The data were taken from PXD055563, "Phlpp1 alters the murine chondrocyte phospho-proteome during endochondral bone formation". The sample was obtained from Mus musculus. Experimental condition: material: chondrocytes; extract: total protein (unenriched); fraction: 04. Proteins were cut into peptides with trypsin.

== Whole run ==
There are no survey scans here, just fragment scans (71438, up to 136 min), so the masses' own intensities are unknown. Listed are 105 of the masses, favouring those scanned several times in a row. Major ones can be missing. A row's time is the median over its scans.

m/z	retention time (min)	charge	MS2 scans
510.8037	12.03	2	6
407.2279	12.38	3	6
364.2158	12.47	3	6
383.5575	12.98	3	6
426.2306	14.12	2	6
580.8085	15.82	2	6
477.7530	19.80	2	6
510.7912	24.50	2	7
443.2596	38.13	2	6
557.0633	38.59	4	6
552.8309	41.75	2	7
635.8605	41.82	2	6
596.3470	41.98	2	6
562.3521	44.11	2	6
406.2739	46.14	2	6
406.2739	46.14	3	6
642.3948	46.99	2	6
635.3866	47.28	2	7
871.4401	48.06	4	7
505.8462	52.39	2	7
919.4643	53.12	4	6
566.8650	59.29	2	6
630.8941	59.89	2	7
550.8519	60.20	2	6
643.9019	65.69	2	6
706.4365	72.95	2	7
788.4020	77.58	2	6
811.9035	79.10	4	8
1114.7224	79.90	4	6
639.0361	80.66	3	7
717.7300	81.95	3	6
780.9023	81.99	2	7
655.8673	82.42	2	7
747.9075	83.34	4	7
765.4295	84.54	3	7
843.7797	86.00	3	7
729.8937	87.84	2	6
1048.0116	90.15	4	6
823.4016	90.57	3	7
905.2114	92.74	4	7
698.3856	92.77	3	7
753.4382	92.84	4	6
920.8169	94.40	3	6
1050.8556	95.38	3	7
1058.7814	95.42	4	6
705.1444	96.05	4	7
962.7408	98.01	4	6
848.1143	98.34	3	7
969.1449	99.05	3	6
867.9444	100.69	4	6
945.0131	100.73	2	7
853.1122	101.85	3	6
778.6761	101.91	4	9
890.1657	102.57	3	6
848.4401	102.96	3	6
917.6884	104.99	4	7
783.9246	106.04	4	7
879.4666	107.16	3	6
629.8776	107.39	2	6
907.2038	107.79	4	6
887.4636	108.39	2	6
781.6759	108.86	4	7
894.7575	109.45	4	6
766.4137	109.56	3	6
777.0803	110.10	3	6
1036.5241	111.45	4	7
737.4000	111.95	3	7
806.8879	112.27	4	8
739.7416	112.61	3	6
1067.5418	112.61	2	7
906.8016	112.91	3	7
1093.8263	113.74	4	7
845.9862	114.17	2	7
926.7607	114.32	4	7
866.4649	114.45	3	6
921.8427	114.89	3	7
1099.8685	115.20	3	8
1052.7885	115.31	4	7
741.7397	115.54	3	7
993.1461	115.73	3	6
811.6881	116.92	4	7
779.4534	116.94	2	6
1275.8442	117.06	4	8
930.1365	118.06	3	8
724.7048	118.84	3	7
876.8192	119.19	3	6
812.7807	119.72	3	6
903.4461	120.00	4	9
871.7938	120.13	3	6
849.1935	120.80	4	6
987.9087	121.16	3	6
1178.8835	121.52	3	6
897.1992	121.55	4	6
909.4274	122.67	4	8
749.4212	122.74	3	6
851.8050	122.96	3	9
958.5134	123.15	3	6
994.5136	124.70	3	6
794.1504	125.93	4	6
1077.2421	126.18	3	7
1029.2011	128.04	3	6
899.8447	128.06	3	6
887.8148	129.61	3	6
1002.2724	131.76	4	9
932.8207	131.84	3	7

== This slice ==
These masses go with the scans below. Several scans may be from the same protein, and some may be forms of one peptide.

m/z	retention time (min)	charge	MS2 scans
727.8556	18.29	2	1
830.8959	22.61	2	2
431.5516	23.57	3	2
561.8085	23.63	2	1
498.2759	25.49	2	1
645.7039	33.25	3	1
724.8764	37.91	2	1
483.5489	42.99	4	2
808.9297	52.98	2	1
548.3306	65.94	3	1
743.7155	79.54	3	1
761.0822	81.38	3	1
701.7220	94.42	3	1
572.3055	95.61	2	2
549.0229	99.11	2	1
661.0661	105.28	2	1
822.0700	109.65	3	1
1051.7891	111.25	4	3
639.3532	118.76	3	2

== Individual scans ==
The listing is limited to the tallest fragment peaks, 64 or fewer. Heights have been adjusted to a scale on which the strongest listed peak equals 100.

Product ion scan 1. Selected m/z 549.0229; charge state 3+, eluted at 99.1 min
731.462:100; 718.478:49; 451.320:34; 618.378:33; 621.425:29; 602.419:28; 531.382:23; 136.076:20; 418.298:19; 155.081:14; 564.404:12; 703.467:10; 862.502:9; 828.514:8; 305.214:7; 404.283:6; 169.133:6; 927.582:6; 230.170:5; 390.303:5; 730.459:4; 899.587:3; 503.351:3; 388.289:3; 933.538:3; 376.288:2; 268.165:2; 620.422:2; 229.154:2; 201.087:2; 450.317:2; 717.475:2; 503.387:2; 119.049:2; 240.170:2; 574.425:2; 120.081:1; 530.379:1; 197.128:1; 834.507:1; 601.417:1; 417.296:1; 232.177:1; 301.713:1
Peptide matches: {"(+304.21)-LLAEPVPGIK(+304.21)": "99%"}
Protein: Ubiquitin-conjugating enzyme E2 N (Ube2n, P61089)
Peak annotations: 451.320 = y1+, 564.404 = y2+, 621.425 = y3+, 718.478 = y4+, 418.298 = b1+, 531.382 = b2+, 602.419 = b3+, 731.462 = b4+, 828.514 = b5+, 927.582 = b6+, 390.303 = a1+, 503.387 = a2+, 574.425 = a3+, 703.467 = a4+, 899.587 = a6+, 155.081 = int. PG, 169.133 = int. PV-CO, 197.128 = int. PV, 201.087 = int. AE, 268.165 = int. PGI, 305.214 = tag ion

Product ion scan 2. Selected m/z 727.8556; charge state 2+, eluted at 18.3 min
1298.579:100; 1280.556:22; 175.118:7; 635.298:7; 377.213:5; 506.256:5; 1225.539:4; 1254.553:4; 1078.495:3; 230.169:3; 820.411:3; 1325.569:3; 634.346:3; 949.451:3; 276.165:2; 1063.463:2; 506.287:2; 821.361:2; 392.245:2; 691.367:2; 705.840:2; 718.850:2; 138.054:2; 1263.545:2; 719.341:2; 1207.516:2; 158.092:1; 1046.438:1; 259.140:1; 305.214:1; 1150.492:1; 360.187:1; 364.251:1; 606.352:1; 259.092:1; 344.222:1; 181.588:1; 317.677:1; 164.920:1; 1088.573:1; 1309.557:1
Peptide matches: {"(+304.21)-SNQGEEETTR": "99%"}
Protein: Thioredoxin-like protein 1 (Txnl1, Q8CDN6)
Peak annotations: 175.118 = y1+, 276.165 = y2+, 377.213 = y3+, 506.256 = y4+, 635.298 = y5+, 821.361 = y7+, 1063.463 = y9+, 392.245 = b1+, 506.287 = b2+, 634.346 = b3+, 691.367 = b4+, 820.411 = b5+, 949.451 = b6+, 1078.495 = b7+, 158.092 = y1-NH3+, 259.140 = y2-NH3+, 360.187 = y3-NH3+, 1046.438 = y9-NH3+, 364.251 = a1+, 606.352 = a3+, 718.850 = precursor-H2O++, 719.341 = precursor-NH3++, 305.214 = tag ion

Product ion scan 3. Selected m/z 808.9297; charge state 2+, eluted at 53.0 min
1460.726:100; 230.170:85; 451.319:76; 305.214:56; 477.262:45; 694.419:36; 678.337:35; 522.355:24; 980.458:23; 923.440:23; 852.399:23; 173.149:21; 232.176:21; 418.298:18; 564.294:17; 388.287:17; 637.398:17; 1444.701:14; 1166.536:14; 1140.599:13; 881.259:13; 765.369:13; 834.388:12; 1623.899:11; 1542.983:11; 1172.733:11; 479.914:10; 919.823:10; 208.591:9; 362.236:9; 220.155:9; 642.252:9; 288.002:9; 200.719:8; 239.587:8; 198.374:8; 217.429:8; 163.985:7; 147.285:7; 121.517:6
Peptide matches: {"(+304.21)-GDSNSSAGWK(+304.21)": "99%"}
Protein: Forkhead box protein O3 (Foxo3, Q9WVH4) (or a close relative)
Peak annotations: 451.319 = y1+, 637.398 = y2+, 694.419 = y3+, 1140.599 = y8+, 362.236 = b1+, 477.262 = b2+, 564.294 = b3+, 678.337 = b4+, 765.369 = b5+, 852.399 = b6+, 923.440 = b7+, 980.458 = b8+, 1166.536 = b9+, 834.388 = b6-H2O+, 305.214 = tag ion

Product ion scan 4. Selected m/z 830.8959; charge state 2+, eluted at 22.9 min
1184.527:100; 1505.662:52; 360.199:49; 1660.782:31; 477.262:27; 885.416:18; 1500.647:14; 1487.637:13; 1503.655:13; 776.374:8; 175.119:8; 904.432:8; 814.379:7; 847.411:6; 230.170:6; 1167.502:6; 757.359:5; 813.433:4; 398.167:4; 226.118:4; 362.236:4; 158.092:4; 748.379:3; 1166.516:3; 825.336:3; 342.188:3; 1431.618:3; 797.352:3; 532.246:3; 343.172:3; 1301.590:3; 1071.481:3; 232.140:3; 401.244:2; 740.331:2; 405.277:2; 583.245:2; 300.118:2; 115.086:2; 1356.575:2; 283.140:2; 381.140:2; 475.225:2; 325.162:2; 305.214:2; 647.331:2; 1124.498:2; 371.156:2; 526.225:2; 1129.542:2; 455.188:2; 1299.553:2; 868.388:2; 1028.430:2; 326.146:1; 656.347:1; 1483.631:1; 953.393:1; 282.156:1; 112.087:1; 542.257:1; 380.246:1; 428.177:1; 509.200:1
Peptide matches: no peptide assigned

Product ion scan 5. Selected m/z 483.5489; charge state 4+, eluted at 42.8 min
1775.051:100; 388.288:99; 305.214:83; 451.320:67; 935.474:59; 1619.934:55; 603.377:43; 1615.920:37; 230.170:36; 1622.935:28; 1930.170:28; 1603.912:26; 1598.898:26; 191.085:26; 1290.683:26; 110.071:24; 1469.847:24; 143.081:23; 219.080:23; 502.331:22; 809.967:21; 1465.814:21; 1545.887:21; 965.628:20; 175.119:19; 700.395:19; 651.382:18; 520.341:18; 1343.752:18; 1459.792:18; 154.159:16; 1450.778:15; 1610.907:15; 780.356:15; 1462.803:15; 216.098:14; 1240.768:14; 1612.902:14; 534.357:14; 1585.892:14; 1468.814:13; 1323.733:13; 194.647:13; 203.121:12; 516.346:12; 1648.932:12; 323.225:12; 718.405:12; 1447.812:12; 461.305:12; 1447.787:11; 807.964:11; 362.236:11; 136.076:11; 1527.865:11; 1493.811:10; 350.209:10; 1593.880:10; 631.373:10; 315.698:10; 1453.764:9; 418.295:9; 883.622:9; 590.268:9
Peptide matches: {"(+304.21)-RTEEDLK(+304.21)K(+304.21)": "90%"}
Protein: Tumor susceptibility gene 101 protein (Tsg101, Q61187) (or a close relative)
Peak annotations: 451.320 = y1+, 883.622 = y2+, 1240.768 = y5+, 935.474 = b5+, 305.214 = tag ion

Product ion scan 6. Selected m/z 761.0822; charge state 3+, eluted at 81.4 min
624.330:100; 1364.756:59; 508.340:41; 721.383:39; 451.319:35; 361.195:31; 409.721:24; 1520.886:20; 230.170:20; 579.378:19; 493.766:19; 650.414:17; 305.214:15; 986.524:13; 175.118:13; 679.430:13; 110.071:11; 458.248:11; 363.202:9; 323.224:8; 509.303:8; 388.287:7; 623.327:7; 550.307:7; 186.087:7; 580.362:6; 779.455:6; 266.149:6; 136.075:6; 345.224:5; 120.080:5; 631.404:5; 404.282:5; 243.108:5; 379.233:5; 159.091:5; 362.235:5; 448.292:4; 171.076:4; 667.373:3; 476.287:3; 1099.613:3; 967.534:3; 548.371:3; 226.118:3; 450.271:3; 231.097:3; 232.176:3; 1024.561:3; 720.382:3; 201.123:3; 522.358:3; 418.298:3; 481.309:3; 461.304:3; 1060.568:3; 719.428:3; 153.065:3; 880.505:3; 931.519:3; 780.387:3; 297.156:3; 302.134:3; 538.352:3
Peptide matches: {"(+304.21)-GFDPPPALASGSTEAAGK(+304.21)": "99%"}
Protein: Homeobox protein Hox-A10 (Hoxa10, P31310)
Peak annotations: 451.319 = y1+, 508.340 = y2+, 579.378 = y3+, 650.414 = y4+, 779.455 = y5+, 880.505 = y6+, 967.534 = y7+, 1024.561 = y8+, 362.235 = b1+, 509.303 = b2+, 624.330 = b3+, 721.383 = b4+, 986.524 = b7+, 1099.613 = b8+, 481.309 = a2+, 231.097 = int. TE, 266.149 = int. PPA, 302.134 = int. TEA, 363.202 = int. PPPA, 379.233 = int. PPAL, 450.271 = int. PPALA, 476.287 = int. PPPAL, 120.080 = imm. F, 305.214 = tag ion

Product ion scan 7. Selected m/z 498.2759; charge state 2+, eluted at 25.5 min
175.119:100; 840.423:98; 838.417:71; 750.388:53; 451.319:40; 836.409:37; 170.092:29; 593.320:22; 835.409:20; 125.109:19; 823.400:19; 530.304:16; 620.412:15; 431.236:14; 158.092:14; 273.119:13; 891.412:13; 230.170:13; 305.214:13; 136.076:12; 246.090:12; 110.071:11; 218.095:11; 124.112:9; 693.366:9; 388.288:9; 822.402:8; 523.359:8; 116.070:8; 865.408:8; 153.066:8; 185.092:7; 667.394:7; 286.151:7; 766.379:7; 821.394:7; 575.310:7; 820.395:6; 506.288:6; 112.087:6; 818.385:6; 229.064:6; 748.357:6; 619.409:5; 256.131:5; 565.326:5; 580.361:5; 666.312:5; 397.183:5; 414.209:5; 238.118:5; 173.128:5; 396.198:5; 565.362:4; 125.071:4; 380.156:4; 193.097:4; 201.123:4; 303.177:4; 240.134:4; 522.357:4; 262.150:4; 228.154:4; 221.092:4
Peptide matches: {"(+304.21)-GGSSLDR": "95%"}
Protein: Dual E2 ubiquitin-conjugating enzyme/E3 ubiquitin-protein ligase BIRC6 (Birc6, O88738)
Peak annotations: 175.119 = y1+, 506.288 = b3+, 593.320 = b4+, 158.092 = y1-NH3+, 273.119 = y2-NH3+, 575.310 = b4-H2O+, 565.326 = a4+, 112.087 = imm. R-NH3, 305.214 = tag ion

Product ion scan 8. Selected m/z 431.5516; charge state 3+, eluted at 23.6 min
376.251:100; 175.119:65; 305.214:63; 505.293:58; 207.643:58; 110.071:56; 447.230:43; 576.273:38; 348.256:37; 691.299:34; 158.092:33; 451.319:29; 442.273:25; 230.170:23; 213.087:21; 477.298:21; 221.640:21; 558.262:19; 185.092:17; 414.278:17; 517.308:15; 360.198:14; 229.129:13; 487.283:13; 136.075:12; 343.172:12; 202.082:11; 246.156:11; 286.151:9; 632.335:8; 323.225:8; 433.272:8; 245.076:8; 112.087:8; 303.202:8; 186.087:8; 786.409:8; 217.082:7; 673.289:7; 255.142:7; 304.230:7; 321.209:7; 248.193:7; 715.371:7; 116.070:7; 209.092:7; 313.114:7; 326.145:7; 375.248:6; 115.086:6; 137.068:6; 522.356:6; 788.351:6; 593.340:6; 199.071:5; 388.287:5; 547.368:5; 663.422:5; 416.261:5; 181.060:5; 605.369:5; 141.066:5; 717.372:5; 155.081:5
Peptide matches: {"(+304.21)-AEPDESNAR": "99%"}
Protein: Ubiquitin-conjugating enzyme E2 N (Ube2n, P61089)
Peak annotations: 175.119 = y1+, 246.156 = y2+, 360.198 = y3+, 447.230 = y4+, 576.273 = y5+, 691.299 = y6+, 788.351 = y7+, 376.251 = b1+, 505.293 = b2+, 717.372 = b4+, 158.092 = y1-NH3+, 229.129 = y2-NH3+, 343.172 = y3-NH3+, 558.262 = y5-H2O+, 673.289 = y6-H2O+, 487.283 = b2-H2O+, 348.256 = a1+, 477.298 = a2+, 185.092 = int. PD-CO, 186.087 = int. NA, 199.071 = int. ES-H2O, 202.082 = int. SN, 213.087 = int. PD, 217.082 = int. ES, 245.076 = int. DE, 112.087 = imm. R-NH3, 305.214 = tag ion

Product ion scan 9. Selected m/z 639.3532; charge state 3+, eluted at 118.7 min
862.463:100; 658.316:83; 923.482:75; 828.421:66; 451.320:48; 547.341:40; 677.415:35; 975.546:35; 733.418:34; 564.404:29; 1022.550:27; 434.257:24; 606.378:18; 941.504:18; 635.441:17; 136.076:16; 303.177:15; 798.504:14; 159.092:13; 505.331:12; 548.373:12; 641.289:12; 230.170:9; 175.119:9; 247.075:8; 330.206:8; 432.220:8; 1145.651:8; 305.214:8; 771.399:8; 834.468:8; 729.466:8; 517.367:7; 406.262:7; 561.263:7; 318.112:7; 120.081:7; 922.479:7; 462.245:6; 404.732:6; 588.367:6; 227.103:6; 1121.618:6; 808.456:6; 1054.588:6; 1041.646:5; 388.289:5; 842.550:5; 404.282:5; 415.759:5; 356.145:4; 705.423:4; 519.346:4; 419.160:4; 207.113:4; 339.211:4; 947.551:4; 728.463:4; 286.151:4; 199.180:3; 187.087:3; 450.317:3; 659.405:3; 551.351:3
Peptide matches: {"(+304.21)-EIWELIGIPEEQR": "99%"}
Protein: Protein regulator of cytokinesis 1 (Prc1, Q99K43)
Peak annotations: 175.119 = y1+, 303.177 = y2+, 432.220 = y3+, 561.263 = y4+, 658.316 = y5+, 771.399 = y6+, 828.421 = y7+, 941.504 = y8+, 1054.588 = y9+, 434.257 = b1+, 547.341 = b2+, 733.418 = b3+, 862.463 = b4+, 975.546 = b5+, 1145.651 = b7+, 286.151 = y2-NH3+, 641.289 = y5-NH3+, 406.262 = a1+, 519.346 = a2+, 705.423 = a3+, 834.468 = a4+, 947.551 = a5+, 227.103 = int. PE, 356.145 = int. PEE, 159.092 = imm. W, 305.214 = tag ion

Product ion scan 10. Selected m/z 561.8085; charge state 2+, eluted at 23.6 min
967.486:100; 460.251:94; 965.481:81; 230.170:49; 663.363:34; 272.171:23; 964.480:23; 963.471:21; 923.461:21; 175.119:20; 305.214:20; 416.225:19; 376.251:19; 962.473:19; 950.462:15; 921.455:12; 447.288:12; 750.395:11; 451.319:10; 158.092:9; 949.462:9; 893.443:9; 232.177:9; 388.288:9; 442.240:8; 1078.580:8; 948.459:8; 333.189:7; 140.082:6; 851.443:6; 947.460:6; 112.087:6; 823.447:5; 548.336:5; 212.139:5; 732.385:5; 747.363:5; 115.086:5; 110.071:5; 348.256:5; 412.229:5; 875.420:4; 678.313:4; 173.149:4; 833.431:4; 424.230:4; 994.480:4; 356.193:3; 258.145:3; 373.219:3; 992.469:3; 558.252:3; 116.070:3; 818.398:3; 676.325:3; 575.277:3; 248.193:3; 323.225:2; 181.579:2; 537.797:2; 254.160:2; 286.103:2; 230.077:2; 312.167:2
Peptide matches: {"(+304.21)-AATDSTPR": "99%"}
Protein: Jupiter microtubule associated homolog 2 (Jpt2, Q6PGH2)
Peak annotations: 175.119 = y1+, 272.171 = y2+, 373.219 = y3+, 460.251 = y4+, 575.277 = y5+, 676.325 = y6+, 747.363 = y7+, 376.251 = b1+, 447.288 = b2+, 548.336 = b3+, 663.363 = b4+, 750.395 = b5+, 851.443 = b6+, 158.092 = y1-NH3+, 254.160 = y2-H2O+, 356.193 = y3-NH3+, 442.240 = y4-H2O+, 558.252 = y5-NH3+, 732.385 = b5-H2O+, 833.431 = b6-H2O+, 348.256 = a1+, 823.447 = a6+, 112.087 = imm. R-NH3, 305.214 = tag ion

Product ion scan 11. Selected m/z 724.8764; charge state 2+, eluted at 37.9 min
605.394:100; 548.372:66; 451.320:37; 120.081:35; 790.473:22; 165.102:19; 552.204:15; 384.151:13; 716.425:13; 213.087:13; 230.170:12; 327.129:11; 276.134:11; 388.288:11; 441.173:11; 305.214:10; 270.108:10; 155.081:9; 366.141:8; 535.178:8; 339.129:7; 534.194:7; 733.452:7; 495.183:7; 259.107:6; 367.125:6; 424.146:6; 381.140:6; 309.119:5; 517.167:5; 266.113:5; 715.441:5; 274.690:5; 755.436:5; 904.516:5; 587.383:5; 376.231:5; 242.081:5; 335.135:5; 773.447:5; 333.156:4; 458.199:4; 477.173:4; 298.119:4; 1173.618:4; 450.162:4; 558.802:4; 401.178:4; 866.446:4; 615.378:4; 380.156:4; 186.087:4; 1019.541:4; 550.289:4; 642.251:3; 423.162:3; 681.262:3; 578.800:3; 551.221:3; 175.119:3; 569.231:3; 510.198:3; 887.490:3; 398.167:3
Peptide matches: {"FQGPDNGQGPK(+304.21)": "99%"}
Protein: Thioredoxin-like protein 1 (Txnl1, Q8CDN6)
Peak annotations: 451.320 = y1+, 548.372 = y2+, 605.394 = y3+, 733.452 = y4+, 790.473 = y5+, 904.516 = y6+, 1019.541 = y7+, 558.802 = y8++, 1173.618 = y9+, 276.134 = b2+, 333.156 = b3+, 587.383 = y3-H2O+, 715.441 = y4-H2O+, 716.425 = y4-NH3+, 773.447 = y5-NH3+, 887.490 = y6-NH3+, 550.289 = y8-NH3++, 578.800 = y9-NH3++, 259.107 = b2-NH3+, 642.251 = b6-NH3+, 155.081 = int. GP, 186.087 = int. QG, 213.087 = int. PD, 270.108 = int. GPD, 327.129 = int. PDN, 384.151 = int. GPDN, 398.167 = int. QGPD, 569.231 = int. PDNGQG, 120.081 = imm. F, 305.214 = tag ion

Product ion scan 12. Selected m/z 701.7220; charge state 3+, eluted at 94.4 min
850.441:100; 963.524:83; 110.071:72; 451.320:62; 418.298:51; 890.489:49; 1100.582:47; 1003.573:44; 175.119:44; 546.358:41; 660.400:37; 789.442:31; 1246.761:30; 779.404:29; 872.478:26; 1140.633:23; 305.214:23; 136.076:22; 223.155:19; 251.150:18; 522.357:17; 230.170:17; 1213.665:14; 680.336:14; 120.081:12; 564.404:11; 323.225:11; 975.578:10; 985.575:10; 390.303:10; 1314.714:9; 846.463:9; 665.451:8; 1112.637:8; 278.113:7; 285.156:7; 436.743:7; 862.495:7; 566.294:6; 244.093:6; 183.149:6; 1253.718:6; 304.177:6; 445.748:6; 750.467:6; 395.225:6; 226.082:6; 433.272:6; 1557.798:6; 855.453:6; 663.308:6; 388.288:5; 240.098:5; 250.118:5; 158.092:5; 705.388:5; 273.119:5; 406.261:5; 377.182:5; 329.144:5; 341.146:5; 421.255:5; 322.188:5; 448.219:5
Peptide matches: {"(+304.21)-LQNETLHLAVNYIDR": "99%"}
Protein: Cyclin-A2 (Ccna2, P51943)
Peak annotations: 175.119 = y1+, 566.294 = y4+, 680.336 = y5+, 779.404 = y6+, 850.441 = y7+, 963.524 = y8+, 1100.582 = y9+, 1213.665 = y10+, 1314.714 = y11+, 1557.798 = y13+, 418.298 = b1+, 546.358 = b2+, 660.400 = b3+, 789.442 = b4+, 890.489 = b5+, 1003.573 = b6+, 1140.633 = b7+, 1253.718 = b8+, 158.092 = y1-NH3+, 273.119 = y2-NH3+, 663.308 = y5-NH3+, 872.478 = b5-H2O+, 390.303 = a1+, 862.495 = a5+, 975.578 = a6+, 1112.637 = a7+, 223.155 = int. LH-CO, 226.082 = int. NE-H2O, 244.093 = int. NE, 250.118 = int. NY-CO, 251.150 = int. LH, 278.113 = int. NY, 285.156 = int. AVN, 322.188 = int. HLA, 377.182 = int. VNY, 421.255 = int. HLAV, 448.219 = int. AVNY, 110.071 = imm. H, 136.076 = imm. Y, 305.214 = tag ion

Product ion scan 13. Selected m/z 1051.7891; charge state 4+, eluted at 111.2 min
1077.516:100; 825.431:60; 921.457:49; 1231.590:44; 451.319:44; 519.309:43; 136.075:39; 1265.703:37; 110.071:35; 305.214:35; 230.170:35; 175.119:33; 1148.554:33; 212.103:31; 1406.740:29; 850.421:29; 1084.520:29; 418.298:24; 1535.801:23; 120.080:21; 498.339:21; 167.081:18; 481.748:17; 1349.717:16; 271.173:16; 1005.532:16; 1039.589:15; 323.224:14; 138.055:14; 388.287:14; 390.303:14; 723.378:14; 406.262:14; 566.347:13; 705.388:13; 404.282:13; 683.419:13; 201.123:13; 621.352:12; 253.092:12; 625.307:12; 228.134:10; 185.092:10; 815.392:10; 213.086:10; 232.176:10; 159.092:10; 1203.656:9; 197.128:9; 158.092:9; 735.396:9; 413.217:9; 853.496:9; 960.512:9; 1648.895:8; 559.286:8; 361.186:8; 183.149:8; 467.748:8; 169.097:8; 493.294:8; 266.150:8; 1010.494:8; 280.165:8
Peptide matches: {"(+304.21)-TSQNDAYLNSPSLNFVTDNQTLPNPPAFSSIDK(+304.21)": "90%"}
Protein: Zinc finger protein 148 (Znf148, Q61624)
Peak annotations: 451.319 = y1+, 566.347 = y2+, 853.496 = y5+, 1265.703 = y9+, 406.262 = b1+, 493.294 = b2+, 621.352 = b3+, 735.396 = b4+, 850.421 = b5+, 921.457 = b6+, 1084.520 = b7+, 266.150 = int. PPA, 361.186 = int. NFV, 413.217 = int. PPAF, 559.286 = int. PSLNF, 120.080 = imm. F, 136.075 = imm. Y, 305.214 = tag ion

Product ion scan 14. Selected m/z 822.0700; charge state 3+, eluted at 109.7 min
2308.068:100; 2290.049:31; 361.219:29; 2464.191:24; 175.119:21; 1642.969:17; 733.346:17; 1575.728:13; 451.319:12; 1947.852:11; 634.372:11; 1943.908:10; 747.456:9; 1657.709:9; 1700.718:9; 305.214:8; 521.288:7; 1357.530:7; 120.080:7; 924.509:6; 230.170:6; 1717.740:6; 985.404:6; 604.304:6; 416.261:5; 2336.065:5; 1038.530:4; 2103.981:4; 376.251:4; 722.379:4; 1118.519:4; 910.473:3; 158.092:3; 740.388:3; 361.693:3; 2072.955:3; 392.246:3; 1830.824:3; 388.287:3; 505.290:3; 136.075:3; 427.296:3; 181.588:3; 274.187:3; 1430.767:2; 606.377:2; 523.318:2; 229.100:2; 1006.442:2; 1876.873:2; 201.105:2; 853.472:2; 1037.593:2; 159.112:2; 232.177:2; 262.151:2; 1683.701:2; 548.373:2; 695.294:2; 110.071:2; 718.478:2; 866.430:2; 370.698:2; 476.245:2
Peptide matches: {"(+304.21)-SEIIPMFSNLASDEQDSVR plus a sodium ion in place of a proton (+21.982 Da), site not determined": "90%"}
Protein: Serine/threonine-protein phosphatase 2A 65 kDa regulatory subunit A alpha isoform (Ppp2r1a, Q76MZ3)
Peak annotations: 175.119 = y1+, 274.187 = y2+, 361.219 = y3+, 476.245 = y4+, 604.304 = y5+, 733.346 = y6+, 1717.740 = y15+, 1830.824 = y16+, 1943.908 = y17+, 2072.955 = y18+, 392.246 = b1+, 521.288 = b2+, 634.372 = b3+, 747.456 = b4+, 2103.981 = b16+, 158.092 = y1-NH3+, 1700.718 = y15-NH3+, 606.377 = a3+, 2464.191 = precursor+, 120.080 = imm. F, 305.214 = tag ion

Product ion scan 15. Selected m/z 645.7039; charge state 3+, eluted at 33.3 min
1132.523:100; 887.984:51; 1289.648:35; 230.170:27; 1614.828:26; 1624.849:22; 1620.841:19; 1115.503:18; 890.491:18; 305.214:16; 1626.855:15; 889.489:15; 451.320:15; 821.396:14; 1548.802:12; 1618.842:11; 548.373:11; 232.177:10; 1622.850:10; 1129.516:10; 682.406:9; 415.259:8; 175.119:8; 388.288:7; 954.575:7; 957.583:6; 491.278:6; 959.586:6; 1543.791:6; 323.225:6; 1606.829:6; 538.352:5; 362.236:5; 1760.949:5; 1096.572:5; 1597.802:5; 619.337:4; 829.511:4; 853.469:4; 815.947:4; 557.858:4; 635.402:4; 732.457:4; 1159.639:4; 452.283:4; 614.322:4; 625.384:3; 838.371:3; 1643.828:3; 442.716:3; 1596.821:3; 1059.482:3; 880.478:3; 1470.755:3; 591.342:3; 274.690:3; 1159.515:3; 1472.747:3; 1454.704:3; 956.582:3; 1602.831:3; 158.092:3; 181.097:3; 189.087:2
Peptide matches: {"(+304.21)-GEQSDK(+304.21)GSSK(+304.21)": "90%"}
Protein: Jupiter microtubule associated homolog 2 (Jpt2, Q6PGH2)
Peak annotations: 451.320 = y1+, 538.352 = y2+, 625.384 = y3+, 682.406 = y4+, 557.858 = y5++, 362.236 = b1+, 491.278 = b2+, 619.337 = b3+, 821.396 = b5+, 591.342 = a3+, 305.214 = tag ion

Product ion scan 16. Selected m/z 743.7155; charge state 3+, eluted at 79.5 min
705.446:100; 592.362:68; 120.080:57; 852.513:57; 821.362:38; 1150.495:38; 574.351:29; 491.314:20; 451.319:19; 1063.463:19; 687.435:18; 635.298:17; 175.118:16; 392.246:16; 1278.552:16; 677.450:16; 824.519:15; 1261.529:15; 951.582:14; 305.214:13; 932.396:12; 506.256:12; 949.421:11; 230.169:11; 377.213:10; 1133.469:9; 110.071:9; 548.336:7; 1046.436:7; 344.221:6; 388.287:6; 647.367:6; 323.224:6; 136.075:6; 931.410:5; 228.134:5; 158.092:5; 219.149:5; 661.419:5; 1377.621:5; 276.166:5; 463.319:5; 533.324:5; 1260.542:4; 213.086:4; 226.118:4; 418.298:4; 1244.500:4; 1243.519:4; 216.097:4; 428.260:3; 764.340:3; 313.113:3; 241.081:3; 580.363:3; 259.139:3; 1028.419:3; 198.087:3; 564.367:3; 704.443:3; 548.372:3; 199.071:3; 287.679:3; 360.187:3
Compared with scan 2, the neutral mass is about 774.43 Da heavier. The peaks in common include scan 2's b1+, y1+, y2+, y3+, y4+, y5+, y7+ and y9+.
Peptide matches: {"(+304.21)-SVTLFVQSNQGEEETTR": "99%"}
Protein: Thioredoxin-like protein 1 (Txnl1, Q8CDN6)
Peak annotations: 175.118 = y1+, 276.166 = y2+, 377.213 = y3+, 506.256 = y4+, 635.298 = y5+, 764.340 = y6+, 821.362 = y7+, 949.421 = y8+, 1063.463 = y9+, 1150.495 = y10+, 1278.552 = y11+, 1377.621 = y12+, 392.246 = b1+, 491.314 = b2+, 592.362 = b3+, 705.446 = b4+, 852.513 = b5+, 951.582 = b6+, 158.092 = y1-NH3+, 259.139 = y2-NH3+, 360.187 = y3-NH3+, 931.410 = y8-H2O+, 932.396 = y8-NH3+, 1046.436 = y9-NH3+, 1133.469 = y10-NH3+, 1260.542 = y11-H2O+, 1261.529 = y11-NH3+, 574.351 = b3-H2O+, 687.435 = b4-H2O+, 463.319 = a2+, 564.367 = a3+, 677.450 = a4+, 824.519 = a5+, 198.087 = int. QS-H2O, 216.097 = int. QS, 228.134 = int. VQ, 120.080 = imm. F, 305.214 = tag ion

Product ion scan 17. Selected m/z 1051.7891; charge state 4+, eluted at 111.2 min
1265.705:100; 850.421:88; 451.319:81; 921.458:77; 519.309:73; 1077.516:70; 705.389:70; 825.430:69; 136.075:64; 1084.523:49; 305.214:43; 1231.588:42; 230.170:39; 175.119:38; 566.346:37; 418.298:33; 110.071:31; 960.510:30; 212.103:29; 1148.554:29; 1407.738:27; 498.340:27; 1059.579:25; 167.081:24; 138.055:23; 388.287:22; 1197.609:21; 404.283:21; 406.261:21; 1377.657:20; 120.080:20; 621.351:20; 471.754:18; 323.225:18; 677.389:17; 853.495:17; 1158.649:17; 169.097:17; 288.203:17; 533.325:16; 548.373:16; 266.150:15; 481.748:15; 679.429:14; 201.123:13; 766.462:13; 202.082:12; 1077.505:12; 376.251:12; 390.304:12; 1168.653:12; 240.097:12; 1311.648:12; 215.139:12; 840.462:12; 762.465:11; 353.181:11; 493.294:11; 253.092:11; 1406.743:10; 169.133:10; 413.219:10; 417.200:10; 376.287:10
Same precursor as scan 13 and at about the same time. Recurring here: that scan's b3+, b5+, b6+, b7+, y1+, y2+, y5+ and y9+.
Peptide matches: {"(+304.21)-TSQNDAYLNSPSLNFVTDNQTLPNPPAFSSIDK(+304.21)": "90%"}
Protein: Zinc finger protein 148 (Znf148, Q61624)
Peak annotations: 451.319 = y1+, 566.346 = y2+, 679.429 = y3+, 766.462 = y4+, 853.495 = y5+, 1168.653 = y8+, 1265.705 = y9+, 406.261 = b1+, 493.294 = b2+, 621.351 = b3+, 850.421 = b5+, 921.458 = b6+, 1084.523 = b7+, 1197.609 = b8+, 1311.648 = b9+, 266.150 = int. PPA, 413.219 = int. PPAF, 120.080 = imm. F, 136.075 = imm. Y, 305.214 = tag ion

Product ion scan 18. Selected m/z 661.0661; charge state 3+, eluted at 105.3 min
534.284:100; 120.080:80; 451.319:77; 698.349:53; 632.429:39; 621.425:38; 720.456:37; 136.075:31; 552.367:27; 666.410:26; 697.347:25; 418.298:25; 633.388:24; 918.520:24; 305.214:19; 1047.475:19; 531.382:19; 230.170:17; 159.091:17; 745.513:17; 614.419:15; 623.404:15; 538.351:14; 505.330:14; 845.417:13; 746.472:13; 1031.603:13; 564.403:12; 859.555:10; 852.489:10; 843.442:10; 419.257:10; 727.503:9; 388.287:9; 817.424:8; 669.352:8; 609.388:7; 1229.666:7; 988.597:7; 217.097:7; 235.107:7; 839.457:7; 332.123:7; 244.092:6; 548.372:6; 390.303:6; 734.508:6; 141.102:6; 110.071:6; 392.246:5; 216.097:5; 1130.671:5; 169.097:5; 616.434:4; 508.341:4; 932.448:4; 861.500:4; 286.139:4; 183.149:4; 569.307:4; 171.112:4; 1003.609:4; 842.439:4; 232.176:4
Peptide matches: {"(+304.21)-ILTINEDGSLGLK(+304.21)": "99%"}
Protein: Zinc finger protein 148 (Znf148, Q61624)
Peak annotations: 451.319 = y1+, 564.403 = y2+, 621.425 = y3+, 734.508 = y4+, 418.298 = b1+, 531.382 = b2+, 632.429 = b3+, 745.513 = b4+, 859.555 = b5+, 988.597 = b6+, 614.419 = b3-H2O+, 727.503 = b4-H2O+, 1229.666 = b9-H2O+, 390.303 = a1+, 305.214 = tag ion

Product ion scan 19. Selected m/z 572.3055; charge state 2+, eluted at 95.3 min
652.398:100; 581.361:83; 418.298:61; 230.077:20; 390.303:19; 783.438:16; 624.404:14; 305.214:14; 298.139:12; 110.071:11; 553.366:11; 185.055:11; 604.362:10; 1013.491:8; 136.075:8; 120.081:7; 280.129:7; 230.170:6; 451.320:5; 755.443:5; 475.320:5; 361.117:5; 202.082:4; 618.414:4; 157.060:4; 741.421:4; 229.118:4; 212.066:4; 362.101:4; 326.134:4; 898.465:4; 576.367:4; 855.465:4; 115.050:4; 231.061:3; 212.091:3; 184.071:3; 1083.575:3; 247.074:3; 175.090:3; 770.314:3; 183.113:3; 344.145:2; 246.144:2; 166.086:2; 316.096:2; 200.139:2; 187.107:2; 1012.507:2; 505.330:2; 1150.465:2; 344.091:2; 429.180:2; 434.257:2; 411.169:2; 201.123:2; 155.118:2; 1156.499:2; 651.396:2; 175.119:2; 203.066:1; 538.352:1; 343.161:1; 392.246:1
Peptide matches: {"(+304.21)-LYAMN(+0.98)NI": "95%"}
Protein: Ubiquitin-conjugating enzyme E2 N (Ube2n, P61089)
Peak annotations: 246.144 = y2+, 418.298 = b1+, 581.361 = b2+, 652.398 = b3+, 783.438 = b4+, 898.465 = b5+, 1012.507 = b6+, 229.118 = y2-NH3+, 343.161 = y3-H2O+, 344.145 = y3-NH3+, 390.303 = a1+, 553.366 = a2+, 624.404 = a3+, 755.443 = a4+, 202.082 = int. N(+0.98)N-CO, 230.077 = int. N(+0.98)N, 247.074 = int. MN(+0.98), 361.117 = int. MN(+0.98)N, 136.075 = imm. Y, 305.214 = tag ion

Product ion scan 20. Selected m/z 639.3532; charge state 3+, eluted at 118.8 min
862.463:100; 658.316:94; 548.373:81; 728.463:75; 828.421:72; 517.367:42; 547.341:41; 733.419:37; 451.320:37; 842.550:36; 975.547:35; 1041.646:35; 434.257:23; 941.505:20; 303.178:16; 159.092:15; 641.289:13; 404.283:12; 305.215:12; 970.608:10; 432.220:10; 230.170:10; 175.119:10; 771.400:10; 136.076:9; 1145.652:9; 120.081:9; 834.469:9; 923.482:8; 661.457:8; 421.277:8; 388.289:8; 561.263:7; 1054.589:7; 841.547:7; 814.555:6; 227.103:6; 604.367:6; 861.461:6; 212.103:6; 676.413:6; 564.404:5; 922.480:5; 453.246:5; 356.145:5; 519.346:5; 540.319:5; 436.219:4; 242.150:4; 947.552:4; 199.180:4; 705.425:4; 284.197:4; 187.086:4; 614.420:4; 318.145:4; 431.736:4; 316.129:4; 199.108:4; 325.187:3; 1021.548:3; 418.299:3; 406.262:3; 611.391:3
Same precursor as scan 9 and at about the same time. Recurring here: that scan's y2+, y3+, y4+, y5+, y6+, y7+, y8+ and y9+.
Peptide matches: {"(+304.21)-EIWELIGIPEEQR": "99%"}
Protein: Protein regulator of cytokinesis 1 (Prc1, Q99K43)
Peak annotations: 175.119 = y1+, 303.178 = y2+, 432.220 = y3+, 561.263 = y4+, 658.316 = y5+, 771.400 = y6+, 828.421 = y7+, 941.505 = y8+, 1054.589 = y9+, 434.257 = b1+, 547.341 = b2+, 733.419 = b3+, 862.463 = b4+, 975.547 = b5+, 1145.652 = b7+, 641.289 = y5-NH3+, 406.262 = a1+, 519.346 = a2+, 705.425 = a3+, 834.469 = a4+, 947.552 = a5+, 199.108 = int. PE-CO, 227.103 = int. PE, 284.197 = int. LIG, 316.129 = int. WE, 356.145 = int. PEE, 159.092 = imm. W, 305.215 = tag ion

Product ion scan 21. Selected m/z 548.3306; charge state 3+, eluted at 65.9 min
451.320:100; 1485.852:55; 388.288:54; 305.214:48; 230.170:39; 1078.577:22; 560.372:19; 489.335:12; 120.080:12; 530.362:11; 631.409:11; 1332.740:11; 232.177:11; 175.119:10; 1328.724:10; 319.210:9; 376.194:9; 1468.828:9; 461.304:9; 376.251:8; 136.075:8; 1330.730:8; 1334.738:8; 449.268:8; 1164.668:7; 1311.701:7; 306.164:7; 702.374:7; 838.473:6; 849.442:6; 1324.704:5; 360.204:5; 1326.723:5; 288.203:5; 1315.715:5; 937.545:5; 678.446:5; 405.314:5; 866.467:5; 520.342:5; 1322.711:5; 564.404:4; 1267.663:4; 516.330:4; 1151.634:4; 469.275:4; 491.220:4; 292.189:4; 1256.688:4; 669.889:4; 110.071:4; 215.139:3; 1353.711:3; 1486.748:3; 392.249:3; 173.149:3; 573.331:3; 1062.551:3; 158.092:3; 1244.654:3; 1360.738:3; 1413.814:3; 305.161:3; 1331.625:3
Peptide matches: {"(+304.21)-REEFVNIK(+304.21)": "99%"}
Protein: Protein regulator of cytokinesis 1 (Prc1, Q99K43)
Peak annotations: 451.320 = y1+, 564.404 = y2+, 678.446 = y3+, 360.204 = b3++, 866.467 = b4+, 1164.668 = y7-H2O+, 573.331 = b2-NH3+, 702.374 = b3-NH3+, 849.442 = b4-NH3+, 1062.551 = b6-NH3+, 838.473 = a4+, 120.080 = imm. F, 305.214 = tag ion

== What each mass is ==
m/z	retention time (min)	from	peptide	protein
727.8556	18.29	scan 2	(+304.21)-SNQGEEETTR	Txnl1
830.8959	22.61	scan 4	unassigned	-
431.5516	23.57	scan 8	(+304.21)-AEPDESNAR	Ube2n
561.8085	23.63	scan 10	(+304.21)-AATDSTPR	Jpt2
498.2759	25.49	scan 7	(+304.21)-GGSSLDR	Birc6
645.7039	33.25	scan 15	(+304.21)-GEQSDK(+304.21)GSSK(+304.21)	Jpt2
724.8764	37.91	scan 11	FQGPDNGQGPK(+304.21)	Txnl1
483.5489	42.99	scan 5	(+304.21)-RTEEDLK(+304.21)K(+304.21)	Tsg101 (or a close relative)
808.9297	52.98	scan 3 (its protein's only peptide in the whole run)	(+304.21)-GDSNSSAGWK(+304.21)	Foxo3 (or a close relative) (rests on one peptide)
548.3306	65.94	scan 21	(+304.21)-REEFVNIK(+304.21)	Prc1
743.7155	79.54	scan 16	(+304.21)-SVTLFVQSNQGEEETTR	Txnl1
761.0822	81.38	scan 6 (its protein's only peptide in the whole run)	(+304.21)-GFDPPPALASGSTEAAGK(+304.21)	Hoxa10 (rests on one peptide)
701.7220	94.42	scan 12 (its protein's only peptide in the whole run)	(+304.21)-LQNETLHLAVNYIDR	Ccna2 (rests on one peptide)
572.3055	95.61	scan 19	(+304.21)-LYAMN(+0.98)NI	Ube2n
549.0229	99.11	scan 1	(+304.21)-LLAEPVPGIK(+304.21)	Ube2n
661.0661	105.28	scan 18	(+304.21)-ILTINEDGSLGLK(+304.21)	Znf148
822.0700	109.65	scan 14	(+304.21)-SEIIPMFSNLASDEQDSVR and a sodium ion in place of a proton (+21.982 Da), position not fixed by the fragments	Ppp2r1a
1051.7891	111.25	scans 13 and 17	(+304.21)-TSQNDAYLNSPSLNFVTDNQTLPNPPAFSSIDK(+304.21)	Znf148
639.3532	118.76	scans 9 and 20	(+304.21)-EIWELIGIPEEQR	Prc1

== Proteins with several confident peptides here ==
- Scans 1, 8 and 19: 3 peptides of Ubiquitin-conjugating enzyme E2 N (Ube2n, P61089). These scans cover residues 15-33 and 146-152 of its 152 residues.
- Scans 2, 11 and 16: 3 peptides of Thioredoxin-like protein 1 (Txnl1, Q8CDN6). These scans cover residues 182-192 and 243-259 of its 289 residues.
- Scans 9, 20 and 21: 2 peptides of Protein regulator of cytokinesis 1 (Prc1, Q99K43). These scans cover residues 24-36 and 171-178 of its 603 residues.
- Scans 10 and 15: 2 peptides of Jupiter microtubule associated homolog 2 (Jpt2, Q6PGH2). These scans cover residues 129-146 of its 190 residues.
- Scans 13, 17 and 18: 2 peptides of Zinc finger protein 148 (Znf148, Q61624). These scans cover residues 154-166 and 616-648 of its 794 residues.